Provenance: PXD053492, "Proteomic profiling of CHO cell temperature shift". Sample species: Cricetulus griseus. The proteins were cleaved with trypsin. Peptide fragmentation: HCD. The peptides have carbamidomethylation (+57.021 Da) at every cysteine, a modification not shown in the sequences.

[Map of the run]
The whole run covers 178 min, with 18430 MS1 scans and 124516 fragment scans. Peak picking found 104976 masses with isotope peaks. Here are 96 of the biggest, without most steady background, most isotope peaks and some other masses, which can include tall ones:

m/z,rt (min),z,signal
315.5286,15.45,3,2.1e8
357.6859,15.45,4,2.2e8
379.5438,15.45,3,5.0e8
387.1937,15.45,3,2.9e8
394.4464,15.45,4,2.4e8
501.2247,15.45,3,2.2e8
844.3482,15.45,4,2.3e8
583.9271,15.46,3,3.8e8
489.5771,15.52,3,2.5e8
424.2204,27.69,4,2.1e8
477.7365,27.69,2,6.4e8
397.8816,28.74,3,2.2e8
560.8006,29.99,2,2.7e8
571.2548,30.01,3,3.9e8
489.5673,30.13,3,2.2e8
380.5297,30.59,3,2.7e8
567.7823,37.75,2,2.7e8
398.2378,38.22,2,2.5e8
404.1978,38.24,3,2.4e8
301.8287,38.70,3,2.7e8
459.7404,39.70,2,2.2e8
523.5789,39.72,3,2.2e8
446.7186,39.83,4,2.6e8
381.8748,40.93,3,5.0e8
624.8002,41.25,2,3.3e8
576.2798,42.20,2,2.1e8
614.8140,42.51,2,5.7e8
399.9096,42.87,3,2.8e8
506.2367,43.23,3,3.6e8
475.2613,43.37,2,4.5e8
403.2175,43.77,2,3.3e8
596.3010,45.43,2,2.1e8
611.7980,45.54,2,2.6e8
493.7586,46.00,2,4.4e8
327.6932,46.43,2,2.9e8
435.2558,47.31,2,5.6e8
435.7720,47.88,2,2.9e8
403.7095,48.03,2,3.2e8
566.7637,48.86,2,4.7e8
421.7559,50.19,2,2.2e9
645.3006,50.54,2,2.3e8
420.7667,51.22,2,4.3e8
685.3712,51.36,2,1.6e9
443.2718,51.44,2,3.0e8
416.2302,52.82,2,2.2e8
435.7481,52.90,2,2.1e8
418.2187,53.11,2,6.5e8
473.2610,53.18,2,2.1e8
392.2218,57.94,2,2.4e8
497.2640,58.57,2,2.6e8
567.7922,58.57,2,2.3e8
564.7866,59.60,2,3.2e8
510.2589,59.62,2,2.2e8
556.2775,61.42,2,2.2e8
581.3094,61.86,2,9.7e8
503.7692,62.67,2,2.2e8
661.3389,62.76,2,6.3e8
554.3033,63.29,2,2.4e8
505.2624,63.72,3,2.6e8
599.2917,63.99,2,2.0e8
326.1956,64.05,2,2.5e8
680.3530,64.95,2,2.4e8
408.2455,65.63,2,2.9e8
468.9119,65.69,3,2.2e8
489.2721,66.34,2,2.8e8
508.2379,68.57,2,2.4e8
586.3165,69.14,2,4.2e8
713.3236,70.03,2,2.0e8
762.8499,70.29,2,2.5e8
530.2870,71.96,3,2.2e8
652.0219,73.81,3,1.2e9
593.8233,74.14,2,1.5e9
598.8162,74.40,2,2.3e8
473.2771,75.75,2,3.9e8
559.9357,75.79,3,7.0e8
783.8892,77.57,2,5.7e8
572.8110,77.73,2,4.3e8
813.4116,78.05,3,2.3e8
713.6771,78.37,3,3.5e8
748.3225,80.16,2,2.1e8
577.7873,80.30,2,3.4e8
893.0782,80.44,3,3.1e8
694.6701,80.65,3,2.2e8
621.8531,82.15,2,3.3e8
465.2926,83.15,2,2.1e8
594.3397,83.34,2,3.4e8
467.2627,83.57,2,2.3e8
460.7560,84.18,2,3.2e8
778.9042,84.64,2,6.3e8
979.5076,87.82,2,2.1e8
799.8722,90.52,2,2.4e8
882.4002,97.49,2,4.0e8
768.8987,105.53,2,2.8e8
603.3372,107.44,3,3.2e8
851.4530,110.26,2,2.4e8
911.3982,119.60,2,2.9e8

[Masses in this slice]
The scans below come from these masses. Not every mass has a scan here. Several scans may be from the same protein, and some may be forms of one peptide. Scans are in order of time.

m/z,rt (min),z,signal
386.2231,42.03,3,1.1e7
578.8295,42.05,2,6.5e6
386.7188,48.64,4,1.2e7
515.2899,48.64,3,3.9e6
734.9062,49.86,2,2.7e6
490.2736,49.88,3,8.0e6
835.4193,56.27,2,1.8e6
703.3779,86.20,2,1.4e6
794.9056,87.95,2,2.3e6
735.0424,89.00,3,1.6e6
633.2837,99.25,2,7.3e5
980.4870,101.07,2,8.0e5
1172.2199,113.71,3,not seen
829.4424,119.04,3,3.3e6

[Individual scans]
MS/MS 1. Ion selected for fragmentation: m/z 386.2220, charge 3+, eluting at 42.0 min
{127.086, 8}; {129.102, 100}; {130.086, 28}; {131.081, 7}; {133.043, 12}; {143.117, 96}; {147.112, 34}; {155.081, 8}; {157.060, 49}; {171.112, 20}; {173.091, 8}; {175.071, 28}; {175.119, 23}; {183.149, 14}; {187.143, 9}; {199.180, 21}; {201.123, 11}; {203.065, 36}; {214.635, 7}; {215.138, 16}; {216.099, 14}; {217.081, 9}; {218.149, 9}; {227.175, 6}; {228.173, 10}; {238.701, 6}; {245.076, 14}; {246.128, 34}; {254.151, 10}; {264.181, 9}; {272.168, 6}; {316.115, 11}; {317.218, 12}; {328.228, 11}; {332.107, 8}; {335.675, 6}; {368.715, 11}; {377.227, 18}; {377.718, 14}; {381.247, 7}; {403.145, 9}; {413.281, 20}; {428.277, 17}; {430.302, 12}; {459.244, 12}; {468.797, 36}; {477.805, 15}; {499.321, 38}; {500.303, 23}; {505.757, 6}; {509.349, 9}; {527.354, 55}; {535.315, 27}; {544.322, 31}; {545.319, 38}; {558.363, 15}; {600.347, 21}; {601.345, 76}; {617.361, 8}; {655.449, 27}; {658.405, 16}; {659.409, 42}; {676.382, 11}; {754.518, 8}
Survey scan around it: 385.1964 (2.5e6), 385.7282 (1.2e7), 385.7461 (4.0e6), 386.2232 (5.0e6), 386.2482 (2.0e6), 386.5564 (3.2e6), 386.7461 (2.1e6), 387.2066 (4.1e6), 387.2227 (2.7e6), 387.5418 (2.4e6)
Proposed sequence: SDEAVKPLGIK (secure, 99%)
From: Fatty acid synthase (Fasn, G3GXD7)
What each peak is: 129.102 is y1-H2O, 130.086 is y1-NH3, 147.112 is y1, 175.071 is a2, 203.065 is b2, 264.181 is y5(2+), 316.115 is internal-DEA, 317.218 is y3, 328.228 is y6(2+), 332.107 is b3, 381.247 is internal-PLGI, 403.145 is b4, 413.281 is y8(2+), 430.302 is y4, 468.797 is y9-H2O(2+), 477.805 is y9(2+), 527.354 is y5, 535.315 is y10(2+), 655.449 is y6, 754.518 is y7

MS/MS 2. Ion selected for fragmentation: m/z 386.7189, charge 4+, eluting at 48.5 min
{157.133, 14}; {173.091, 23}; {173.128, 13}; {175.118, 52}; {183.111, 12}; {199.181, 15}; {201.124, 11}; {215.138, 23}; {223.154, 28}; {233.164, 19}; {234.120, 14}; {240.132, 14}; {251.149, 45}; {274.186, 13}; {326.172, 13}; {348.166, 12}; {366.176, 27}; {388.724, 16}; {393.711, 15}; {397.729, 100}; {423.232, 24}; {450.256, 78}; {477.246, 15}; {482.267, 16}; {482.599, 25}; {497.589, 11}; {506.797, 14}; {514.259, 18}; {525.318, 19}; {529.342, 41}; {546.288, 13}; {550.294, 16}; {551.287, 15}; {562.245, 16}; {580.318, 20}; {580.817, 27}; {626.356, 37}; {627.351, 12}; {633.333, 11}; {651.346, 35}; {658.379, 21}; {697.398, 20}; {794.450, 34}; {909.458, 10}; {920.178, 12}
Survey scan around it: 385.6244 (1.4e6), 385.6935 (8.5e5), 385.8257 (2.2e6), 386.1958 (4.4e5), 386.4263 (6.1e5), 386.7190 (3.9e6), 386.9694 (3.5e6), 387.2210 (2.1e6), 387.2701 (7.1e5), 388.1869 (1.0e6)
Proposed sequence: VTAIHIDPATHLQK (secure, 99%)
From: Fatty acid synthase (Fasn, G3GXD7)
What each peak is: 173.128 is a2, 183.111 is b2-H2O, 201.124 is b2, 326.172 is internal-IDP, 366.176 is internal-HID, 388.724 is y7-H2O(2+), 397.729 is y7(2+), 423.232 is internal-TAIH, 482.267 is y13(3+), 482.599 is y13(3+) 13C, 525.318 is y4, 580.318 is y10(2+), 580.817 is y10(2+) 13C, 626.356 is y5, 697.398 is y6, 794.450 is y7

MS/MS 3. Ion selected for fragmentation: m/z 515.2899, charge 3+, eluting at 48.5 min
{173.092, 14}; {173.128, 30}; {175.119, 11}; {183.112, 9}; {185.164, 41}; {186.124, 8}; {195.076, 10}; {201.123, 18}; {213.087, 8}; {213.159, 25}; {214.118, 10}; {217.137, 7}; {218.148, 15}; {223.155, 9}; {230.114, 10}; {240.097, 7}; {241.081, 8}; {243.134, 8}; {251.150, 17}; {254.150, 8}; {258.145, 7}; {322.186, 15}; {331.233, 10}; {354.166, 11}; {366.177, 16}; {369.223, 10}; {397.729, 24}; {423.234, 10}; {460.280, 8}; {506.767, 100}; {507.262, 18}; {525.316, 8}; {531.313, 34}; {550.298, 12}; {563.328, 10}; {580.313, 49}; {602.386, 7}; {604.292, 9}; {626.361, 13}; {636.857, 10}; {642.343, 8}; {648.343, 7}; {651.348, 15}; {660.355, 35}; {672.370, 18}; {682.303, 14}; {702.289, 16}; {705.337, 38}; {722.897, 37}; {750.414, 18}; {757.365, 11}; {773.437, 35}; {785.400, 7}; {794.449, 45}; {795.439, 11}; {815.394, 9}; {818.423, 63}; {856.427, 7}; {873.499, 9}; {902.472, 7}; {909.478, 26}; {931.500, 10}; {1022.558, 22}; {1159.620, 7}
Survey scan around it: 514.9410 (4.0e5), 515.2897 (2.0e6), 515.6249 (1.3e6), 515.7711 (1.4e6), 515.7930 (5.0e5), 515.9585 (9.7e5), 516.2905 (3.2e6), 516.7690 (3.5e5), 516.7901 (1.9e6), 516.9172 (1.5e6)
Same neutral mass as scan 2, at another charge and at about the same time. Shared peaks include scan 2's b2, y4, y5, y7, y7(2+) and y10(2+).
Proposed sequence: VTAIHIDPATHLQK (secure, 99%)
From: Fatty acid synthase (Fasn, G3GXD7)
What each peak is: 173.128 is a2, 183.112 is b2-H2O, 201.123 is b2, 254.150 is b3-H2O, 258.145 is y2-NH3, 322.186 is internal-AIH, 366.177 is internal-HID, 397.729 is y7(2+), 423.234 is internal-TAIH, 525.316 is y4, 580.313 is y10(2+), 626.361 is y5, 636.857 is y11(2+), 648.343 is internal-PATHLQ, 672.370 is y12(2+), 722.897 is y13(2+), 750.414 is b7, 794.449 is y7, 909.478 is y8, 1022.558 is y9, 1159.620 is y10

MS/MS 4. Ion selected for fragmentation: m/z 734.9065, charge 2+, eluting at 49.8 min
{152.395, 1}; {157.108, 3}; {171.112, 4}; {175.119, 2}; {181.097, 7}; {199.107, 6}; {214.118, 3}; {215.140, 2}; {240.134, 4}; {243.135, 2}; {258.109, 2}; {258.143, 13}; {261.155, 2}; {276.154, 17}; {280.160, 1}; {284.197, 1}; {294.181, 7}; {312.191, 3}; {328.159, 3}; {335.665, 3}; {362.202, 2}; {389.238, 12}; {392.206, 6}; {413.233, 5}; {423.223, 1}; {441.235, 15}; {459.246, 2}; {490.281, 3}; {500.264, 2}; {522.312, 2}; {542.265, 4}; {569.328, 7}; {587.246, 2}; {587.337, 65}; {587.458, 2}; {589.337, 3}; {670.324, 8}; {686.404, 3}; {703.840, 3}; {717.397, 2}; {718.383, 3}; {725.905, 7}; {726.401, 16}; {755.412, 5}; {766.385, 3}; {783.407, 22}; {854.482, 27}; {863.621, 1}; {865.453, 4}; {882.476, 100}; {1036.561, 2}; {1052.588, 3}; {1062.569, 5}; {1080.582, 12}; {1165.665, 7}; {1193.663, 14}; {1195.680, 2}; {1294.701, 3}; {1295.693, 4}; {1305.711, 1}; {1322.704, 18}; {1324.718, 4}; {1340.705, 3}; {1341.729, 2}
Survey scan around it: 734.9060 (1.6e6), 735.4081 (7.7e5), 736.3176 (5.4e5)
Proposed sequence: RQQEQLVPTLEK (secure, 99%)
From: Fatty acid synthase (Fasn, G3GXD7)
What each peak is: 171.112 is internal-PT-CO, 181.097 is internal-PT-H2O, 199.107 is internal-PT, 215.140 is internal-TL, 243.135 is internal-LE, 258.109 is internal-QE, 258.143 is y2-H2O, 276.154 is y2, 294.181 is internal-PTL-H2O, 312.191 is internal-PTL, 389.238 is y3, 392.206 is b6(2+), 441.235 is internal-PTLE, 490.281 is y4, 542.265 is b4, 569.328 is y5-H2O, 587.337 is y5, 670.324 is b5, 686.404 is y6, 725.905 is parent-H2O(2+), 726.401 is parent-NH3(2+), 755.412 is a6, 766.385 is b6-NH3, 783.407 is b6, 854.482 is a7, 865.453 is b7-NH3, 882.476 is b7, 1062.569 is b9-H2O, 1080.582 is b9, 1165.665 is a10, 1193.663 is b10, 1294.701 is y11-H2O, 1295.693 is y11-H2O 13C, 1322.704 is b11

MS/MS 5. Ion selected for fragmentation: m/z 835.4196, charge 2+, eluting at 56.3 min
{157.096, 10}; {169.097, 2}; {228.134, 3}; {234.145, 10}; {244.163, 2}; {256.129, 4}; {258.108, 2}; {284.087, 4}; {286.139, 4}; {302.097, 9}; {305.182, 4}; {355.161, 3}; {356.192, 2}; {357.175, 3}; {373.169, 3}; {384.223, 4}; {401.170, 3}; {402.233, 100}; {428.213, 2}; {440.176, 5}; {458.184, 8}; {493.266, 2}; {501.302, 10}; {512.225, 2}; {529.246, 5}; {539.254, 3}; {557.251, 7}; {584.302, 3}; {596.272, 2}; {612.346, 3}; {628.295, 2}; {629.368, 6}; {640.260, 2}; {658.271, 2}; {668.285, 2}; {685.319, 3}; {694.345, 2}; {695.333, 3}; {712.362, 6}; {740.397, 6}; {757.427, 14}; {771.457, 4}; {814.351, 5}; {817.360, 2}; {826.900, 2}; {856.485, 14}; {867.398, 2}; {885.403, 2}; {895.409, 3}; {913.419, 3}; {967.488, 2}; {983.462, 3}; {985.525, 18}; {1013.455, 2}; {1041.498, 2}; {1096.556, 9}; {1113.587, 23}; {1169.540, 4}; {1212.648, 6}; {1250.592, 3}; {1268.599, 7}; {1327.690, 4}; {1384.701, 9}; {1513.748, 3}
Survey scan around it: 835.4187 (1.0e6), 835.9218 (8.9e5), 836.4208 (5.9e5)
Proposed sequence: GVEGDVQEVQQVPASK (secure, 99%)
From: Fatty acid synthase (Fasn, G3GXD7)
What each peak is: 157.096 is b2, 169.097 is internal-PA, 228.134 is internal-VQ, 234.145 is y2, 256.129 is internal-PAS, 258.108 is internal-QE, 284.087 is internal-EGD-H2O, 286.139 is b3, 302.097 is internal-EGD, 305.182 is y3, 356.192 is internal-VQQ, 357.175 is internal-VQE, 384.223 is y4-H2O, 402.233 is y4, 440.176 is b5-H2O, 458.184 is b5, 493.266 is y9(2+), 501.302 is y5, 539.254 is b6-H2O, 557.251 is b6, 612.346 is y6-NH3, 629.368 is y6, 668.285 is b7-NH3, 685.319 is b7, 740.397 is y7-NH3, 757.427 is y7, 814.351 is b8, 826.900 is parent-NH3(2+), 856.485 is y8, 895.409 is b9-H2O, 913.419 is b9, 985.525 is y9, 1041.498 is b10, 1096.556 is y10-NH3, 1113.587 is y10, 1169.540 is b11, 1212.648 is y11, 1250.592 is b12-H2O, 1268.599 is b12, 1327.690 is y12, 1384.701 is y13, 1513.748 is y14

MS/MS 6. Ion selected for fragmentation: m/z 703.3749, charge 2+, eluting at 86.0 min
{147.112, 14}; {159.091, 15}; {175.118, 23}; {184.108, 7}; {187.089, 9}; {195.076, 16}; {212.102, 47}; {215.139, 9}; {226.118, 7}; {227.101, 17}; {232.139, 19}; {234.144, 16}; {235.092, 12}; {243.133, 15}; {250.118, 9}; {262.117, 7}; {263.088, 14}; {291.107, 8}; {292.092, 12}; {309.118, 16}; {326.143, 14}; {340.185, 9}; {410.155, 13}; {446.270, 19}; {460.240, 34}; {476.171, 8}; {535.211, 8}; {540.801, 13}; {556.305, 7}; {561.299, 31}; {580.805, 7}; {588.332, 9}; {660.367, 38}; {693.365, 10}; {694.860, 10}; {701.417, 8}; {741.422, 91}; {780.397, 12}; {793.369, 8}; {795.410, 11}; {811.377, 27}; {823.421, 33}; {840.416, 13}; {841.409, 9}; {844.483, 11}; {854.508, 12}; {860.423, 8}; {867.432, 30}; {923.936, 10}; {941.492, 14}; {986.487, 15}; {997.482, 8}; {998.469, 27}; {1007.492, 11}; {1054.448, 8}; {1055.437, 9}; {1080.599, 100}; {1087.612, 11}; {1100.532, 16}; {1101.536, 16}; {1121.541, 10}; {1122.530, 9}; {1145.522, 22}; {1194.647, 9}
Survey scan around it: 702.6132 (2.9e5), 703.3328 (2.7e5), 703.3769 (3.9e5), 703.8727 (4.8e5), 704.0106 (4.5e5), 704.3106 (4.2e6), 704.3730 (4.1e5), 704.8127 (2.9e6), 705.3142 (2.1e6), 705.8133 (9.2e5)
Proposed sequence: NPNPEIPALLDGR (secure, 99%)
From: Fatty acid synthase (Fasn, G3GXD7)
What each peak is: 175.118 is y1, 184.108 is a2, 195.076 is b2-NH3, 212.102 is b2, 232.139 is y2, 309.118 is b3-NH3, 326.143 is b3, 340.185 is internal-PEI, 535.211 is b5-NH3, 540.801 is y10(2+), 556.305 is y5-NH3, 694.860 is parent-NH3(2+), 741.422 is y7, 854.508 is y8, 1080.599 is y10, 1194.647 is y11

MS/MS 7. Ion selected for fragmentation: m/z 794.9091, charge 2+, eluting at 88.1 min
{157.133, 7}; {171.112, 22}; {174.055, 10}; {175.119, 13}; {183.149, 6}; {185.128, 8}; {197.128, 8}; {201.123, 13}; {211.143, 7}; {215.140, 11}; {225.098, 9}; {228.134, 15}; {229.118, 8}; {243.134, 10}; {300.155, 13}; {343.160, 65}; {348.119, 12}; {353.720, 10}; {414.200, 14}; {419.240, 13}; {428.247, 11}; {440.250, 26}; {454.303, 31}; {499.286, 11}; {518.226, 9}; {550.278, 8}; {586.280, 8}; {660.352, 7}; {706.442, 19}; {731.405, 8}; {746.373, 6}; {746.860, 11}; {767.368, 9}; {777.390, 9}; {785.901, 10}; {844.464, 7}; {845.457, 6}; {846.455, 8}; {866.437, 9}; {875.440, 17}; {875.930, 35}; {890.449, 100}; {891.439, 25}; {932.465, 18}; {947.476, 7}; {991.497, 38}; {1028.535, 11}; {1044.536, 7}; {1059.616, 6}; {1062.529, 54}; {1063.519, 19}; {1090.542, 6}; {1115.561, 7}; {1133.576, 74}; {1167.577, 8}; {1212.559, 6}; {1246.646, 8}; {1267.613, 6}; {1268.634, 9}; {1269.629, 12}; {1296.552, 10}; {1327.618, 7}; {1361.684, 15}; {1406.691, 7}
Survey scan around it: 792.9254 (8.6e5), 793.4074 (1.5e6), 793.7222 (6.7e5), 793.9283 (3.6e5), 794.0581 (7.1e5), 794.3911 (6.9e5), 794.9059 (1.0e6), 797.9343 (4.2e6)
Proposed sequence: LNDIAATPTAAMPFR (secure, 99%)
From: Fatty acid synthase (Fasn, G3GXD7)
What each peak is: 157.133 is internal-IA-CO, 175.119 is y1, 185.128 is internal-IA, 201.123 is internal-DI-CO, 228.134 is b2, 229.118 is internal-DI, 300.155 is internal-DIA, 343.160 is b3, 414.200 is internal-NDIA, 419.240 is y3, 550.278 is y4, 785.901 is parent-H2O(2+), 890.449 is y8, 991.497 is y9, 1044.536 is y10-H2O, 1062.529 is y10, 1115.561 is y11-H2O, 1133.576 is y11, 1246.646 is y12, 1267.613 is b13, 1361.684 is y13

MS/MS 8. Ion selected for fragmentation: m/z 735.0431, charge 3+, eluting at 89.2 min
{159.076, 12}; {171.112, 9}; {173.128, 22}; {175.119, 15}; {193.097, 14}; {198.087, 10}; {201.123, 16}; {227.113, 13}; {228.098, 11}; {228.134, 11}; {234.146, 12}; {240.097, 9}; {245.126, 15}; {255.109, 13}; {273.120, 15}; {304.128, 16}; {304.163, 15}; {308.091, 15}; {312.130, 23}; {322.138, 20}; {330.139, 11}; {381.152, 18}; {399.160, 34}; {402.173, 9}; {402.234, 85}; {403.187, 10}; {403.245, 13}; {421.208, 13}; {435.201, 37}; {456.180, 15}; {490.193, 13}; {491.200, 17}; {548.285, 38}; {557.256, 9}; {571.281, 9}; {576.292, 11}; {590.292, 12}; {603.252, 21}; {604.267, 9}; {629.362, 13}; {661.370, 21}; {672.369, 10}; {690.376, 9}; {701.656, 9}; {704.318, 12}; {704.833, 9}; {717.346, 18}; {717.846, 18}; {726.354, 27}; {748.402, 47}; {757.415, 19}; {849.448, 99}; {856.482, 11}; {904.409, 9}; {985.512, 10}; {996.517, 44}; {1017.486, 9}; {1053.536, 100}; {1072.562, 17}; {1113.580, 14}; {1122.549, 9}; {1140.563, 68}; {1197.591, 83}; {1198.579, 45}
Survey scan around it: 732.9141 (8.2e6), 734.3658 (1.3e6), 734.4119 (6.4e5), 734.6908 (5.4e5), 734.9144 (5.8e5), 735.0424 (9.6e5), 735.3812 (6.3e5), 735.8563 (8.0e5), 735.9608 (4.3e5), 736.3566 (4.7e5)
Against scan 5, the neutral mass is about 533.28 Da heavier. The peaks in common include that scan's y2, y4, y6, y7, y8, y9 and y10. Shifted by that mass: scan 5's b2 to 690.376 (b7 here).
Proposed sequence: GYTVLGVEGDVQEVQQVPASK (secure, 99%)
From: Fatty acid synthase (Fasn, G3GXD7)
What each peak is: 193.097 is a2, 234.146 is y2, 304.128 is b3-H2O, 322.138 is b3, 402.234 is y4, 421.208 is b4, 548.285 is y10-H2O(2+), 629.362 is y6, 672.369 is b7-H2O, 690.376 is b7, 757.415 is y7, 856.482 is y8, 985.512 is y9, 1113.580 is y10

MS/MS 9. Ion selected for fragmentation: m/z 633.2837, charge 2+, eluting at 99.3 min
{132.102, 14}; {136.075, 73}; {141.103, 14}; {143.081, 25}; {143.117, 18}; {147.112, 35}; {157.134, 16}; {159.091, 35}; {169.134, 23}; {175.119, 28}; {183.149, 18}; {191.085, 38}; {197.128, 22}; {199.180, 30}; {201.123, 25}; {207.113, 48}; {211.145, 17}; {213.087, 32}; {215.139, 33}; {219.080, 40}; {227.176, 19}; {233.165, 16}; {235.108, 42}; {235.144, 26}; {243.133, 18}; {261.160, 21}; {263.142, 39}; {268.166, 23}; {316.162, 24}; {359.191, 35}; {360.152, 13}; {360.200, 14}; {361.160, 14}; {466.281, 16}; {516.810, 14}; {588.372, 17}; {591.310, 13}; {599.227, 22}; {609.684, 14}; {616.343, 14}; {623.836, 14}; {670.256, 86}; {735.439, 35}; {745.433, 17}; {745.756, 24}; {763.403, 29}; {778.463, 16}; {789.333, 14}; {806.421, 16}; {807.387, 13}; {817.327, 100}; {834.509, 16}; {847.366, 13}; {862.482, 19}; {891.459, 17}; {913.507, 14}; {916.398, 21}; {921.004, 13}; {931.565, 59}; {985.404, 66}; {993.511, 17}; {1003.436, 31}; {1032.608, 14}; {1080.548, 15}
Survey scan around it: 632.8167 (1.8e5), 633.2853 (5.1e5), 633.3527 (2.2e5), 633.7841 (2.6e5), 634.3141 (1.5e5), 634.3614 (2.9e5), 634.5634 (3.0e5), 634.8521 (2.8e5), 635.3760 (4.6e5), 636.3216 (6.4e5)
Proposed sequence: HSQDMAFVSML (secure, 99%)
From: Fatty acid synthase (Fasn, G3GXD7)
What each peak is: 132.102 is y1, 263.142 is y2, 599.227 is b5, 670.256 is b6, 789.333 is a7, 817.327 is b7, 916.398 is b8, 985.404 is b9-H2O, 1003.436 is b9

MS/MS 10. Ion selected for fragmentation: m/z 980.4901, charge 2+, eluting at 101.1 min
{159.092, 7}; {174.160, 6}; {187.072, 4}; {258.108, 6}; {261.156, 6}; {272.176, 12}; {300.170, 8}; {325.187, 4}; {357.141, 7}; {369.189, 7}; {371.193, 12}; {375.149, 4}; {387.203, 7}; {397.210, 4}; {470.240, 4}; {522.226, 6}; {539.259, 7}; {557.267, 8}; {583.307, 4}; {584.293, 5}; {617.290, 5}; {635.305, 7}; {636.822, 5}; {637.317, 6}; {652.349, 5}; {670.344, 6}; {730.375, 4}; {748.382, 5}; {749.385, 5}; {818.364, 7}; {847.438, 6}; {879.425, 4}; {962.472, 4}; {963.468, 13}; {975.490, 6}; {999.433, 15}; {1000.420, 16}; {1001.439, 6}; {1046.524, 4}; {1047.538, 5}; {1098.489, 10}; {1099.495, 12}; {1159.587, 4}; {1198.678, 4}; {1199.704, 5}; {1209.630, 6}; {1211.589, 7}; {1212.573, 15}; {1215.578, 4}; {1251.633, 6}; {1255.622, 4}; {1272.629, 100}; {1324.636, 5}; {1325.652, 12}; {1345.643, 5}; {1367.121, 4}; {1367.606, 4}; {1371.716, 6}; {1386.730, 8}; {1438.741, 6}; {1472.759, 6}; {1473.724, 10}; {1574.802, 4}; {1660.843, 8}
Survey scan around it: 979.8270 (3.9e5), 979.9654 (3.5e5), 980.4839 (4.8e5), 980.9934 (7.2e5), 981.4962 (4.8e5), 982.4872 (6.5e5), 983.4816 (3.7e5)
Proposed sequence: WLSTSIPEAQWQSSLAR (probable, 90%)
From: Fatty acid synthase (Fasn, G3GXD7)
What each peak is: 159.092 is imm. W, 272.176 is a2, 300.170 is b2, 369.189 is b3-H2O, 387.203 is b3, 470.240 is b4-H2O, 557.267 is b5-H2O, 636.822 is y11(2+), 670.344 is b6-H2O, 847.438 is y7, 975.490 is y8, 1046.524 is y9, 1255.622 is y11-NH3, 1272.629 is y11, 1472.759 is y13, 1660.843 is y15

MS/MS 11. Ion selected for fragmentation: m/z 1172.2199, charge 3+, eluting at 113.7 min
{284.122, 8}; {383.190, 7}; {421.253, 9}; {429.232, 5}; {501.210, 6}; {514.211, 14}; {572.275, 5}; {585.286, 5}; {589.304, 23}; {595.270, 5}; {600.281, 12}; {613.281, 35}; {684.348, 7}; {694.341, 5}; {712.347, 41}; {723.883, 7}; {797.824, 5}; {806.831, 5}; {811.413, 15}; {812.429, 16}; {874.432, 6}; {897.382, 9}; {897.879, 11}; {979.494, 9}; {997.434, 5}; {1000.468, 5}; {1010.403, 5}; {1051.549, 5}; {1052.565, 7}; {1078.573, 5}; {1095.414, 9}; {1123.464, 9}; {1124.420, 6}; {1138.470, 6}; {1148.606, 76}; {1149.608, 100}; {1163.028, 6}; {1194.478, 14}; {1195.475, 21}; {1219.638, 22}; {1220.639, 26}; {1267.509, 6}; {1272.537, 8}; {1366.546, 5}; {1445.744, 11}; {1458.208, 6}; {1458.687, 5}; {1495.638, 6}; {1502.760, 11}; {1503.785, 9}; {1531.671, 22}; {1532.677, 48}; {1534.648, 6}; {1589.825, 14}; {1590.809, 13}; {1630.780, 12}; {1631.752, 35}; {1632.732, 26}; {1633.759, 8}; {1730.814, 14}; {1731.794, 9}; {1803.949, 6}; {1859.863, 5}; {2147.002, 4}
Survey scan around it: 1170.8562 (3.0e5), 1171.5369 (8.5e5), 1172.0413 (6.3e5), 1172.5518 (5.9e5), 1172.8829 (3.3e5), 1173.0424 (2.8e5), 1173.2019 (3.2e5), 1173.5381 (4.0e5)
Proposed sequence: CPSGVVPACHN[Deamidated]SEDTVTISGPQAAVSEFVEQLK (favoured, 65%); alternatively CPSGVVPACHNSEDTVTISGPQAAVSEFVEQLK selected as M+1 (outside chance, 20%); alternatively something else (outside chance, 15%)
Deamidation and a 13C precursor both add about 1 Da.
From: Fatty acid synthase (Fasn, G3GXD7)
What each peak is (best match): 501.210 is b5, 600.281 is b6, 797.824 is b15-H2O(2+), 806.831 is b15(2+), 897.879 is b17-H2O(2+), 979.494 is y8, 1051.549 is y20-NH3(2+), 1078.573 is y9, 1149.608 is y10, 1220.639 is y11, 1267.509 is b12, 1445.744 is y13, 1458.208 is y27(2+), 1502.760 is y14, 1589.825 is y15, 1803.949 is y17

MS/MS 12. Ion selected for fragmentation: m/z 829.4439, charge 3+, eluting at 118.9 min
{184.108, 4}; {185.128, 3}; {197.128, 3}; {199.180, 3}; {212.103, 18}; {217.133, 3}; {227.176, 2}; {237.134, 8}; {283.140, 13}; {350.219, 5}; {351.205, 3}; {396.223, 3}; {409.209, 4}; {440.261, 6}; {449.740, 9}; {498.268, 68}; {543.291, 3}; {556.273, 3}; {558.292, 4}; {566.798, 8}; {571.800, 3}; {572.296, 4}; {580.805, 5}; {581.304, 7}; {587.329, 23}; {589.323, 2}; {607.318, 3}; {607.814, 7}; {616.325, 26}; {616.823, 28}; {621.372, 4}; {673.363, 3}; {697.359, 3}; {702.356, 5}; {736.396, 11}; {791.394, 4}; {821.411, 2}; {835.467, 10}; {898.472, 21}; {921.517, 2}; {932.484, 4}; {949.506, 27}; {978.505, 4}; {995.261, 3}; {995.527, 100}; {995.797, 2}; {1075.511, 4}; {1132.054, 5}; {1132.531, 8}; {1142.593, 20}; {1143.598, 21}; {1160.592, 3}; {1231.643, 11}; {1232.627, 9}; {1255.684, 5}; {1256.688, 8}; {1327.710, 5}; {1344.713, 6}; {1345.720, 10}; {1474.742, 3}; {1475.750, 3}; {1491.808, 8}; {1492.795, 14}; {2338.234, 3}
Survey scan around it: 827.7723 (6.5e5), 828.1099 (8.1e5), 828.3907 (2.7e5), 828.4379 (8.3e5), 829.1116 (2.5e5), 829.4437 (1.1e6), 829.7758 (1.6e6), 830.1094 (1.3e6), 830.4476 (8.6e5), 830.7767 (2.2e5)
Proposed sequence: VHLTGIDVNPNALFPPVDFPAPR (secure, 99%)
From: Fatty acid synthase (Fasn, G3GXD7)
What each peak is: 184.108 is internal-NP-CO, 185.128 is internal-AL, 197.128 is internal-PV, 212.103 is internal-NP, 217.133 is b4-H2O(2+), 237.134 is b2, 283.140 is internal-PNA, 350.219 is b3, 396.223 is internal-PNAL, 409.209 is internal-PPVD, 440.261 is y4, 449.740 is y8(2+), 498.268 is y9(2+), 543.291 is internal-PNALF, 556.273 is internal-PPVDF, 571.800 is y10(2+), 572.296 is b11-NH3(2+), 580.805 is b11(2+), 581.304 is b11(2+) 13C, 587.329 is y5, 607.318 is b12-H2O(2+), 607.814 is b12-NH3(2+), 616.325 is b12(2+), 616.823 is b12(2+) 13C, 621.372 is b6, 702.356 is y6, 736.396 is b7, 835.467 is b8, 898.472 is y8, 921.517 is a9, 932.484 is b9-NH3, 949.506 is b9, 978.505 is y9-NH3, 995.527 is y9, 1142.593 is y10, 1143.598 is y10 13C, 1160.592 is b11, 1231.643 is b12, 1255.684 is y11, 1256.688 is y11 13C, 1327.710 is b13-NH3, 1344.713 is b13, 1345.720 is b13 13C, 1491.808 is b14

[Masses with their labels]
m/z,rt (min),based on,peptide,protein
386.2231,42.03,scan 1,SDEAVKPLGIK,Fasn
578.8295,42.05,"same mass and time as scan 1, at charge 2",SDEAVKPLGIK,Fasn
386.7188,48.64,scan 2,VTAIHIDPATHLQK,Fasn
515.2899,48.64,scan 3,VTAIHIDPATHLQK,Fasn
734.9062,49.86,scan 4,RQQEQLVPTLEK,Fasn
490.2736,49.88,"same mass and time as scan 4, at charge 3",RQQEQLVPTLEK,Fasn
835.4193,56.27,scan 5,GVEGDVQEVQQVPASK,Fasn
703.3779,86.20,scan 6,NPNPEIPALLDGR,Fasn
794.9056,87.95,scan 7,LNDIAATPTAAMPFR,Fasn
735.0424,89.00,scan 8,GYTVLGVEGDVQEVQQVPASK,Fasn
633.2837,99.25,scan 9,HSQDMAFVSML,Fasn
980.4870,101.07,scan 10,WLSTSIPEAQWQSSLAR,Fasn
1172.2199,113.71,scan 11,CPSGVVPACHN[Deamidated]SEDTVTISGPQAAVSEFVEQLK (uncertain),Fasn
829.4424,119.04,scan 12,VHLTGIDVNPNALFPPVDFPAPR,Fasn

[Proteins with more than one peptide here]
- Scans 1, 2, 3, 4, 5, 6, 7, 8, 9, 10, 11 and 12: 11 peptides of Fatty acid synthase (Fasn, G3GXD7). These scans cover residues 361-373, 444-489, 523-533, 634-666, 712-728, 803-825, 1053-1066 and 1106-1117 of its 2503 residues.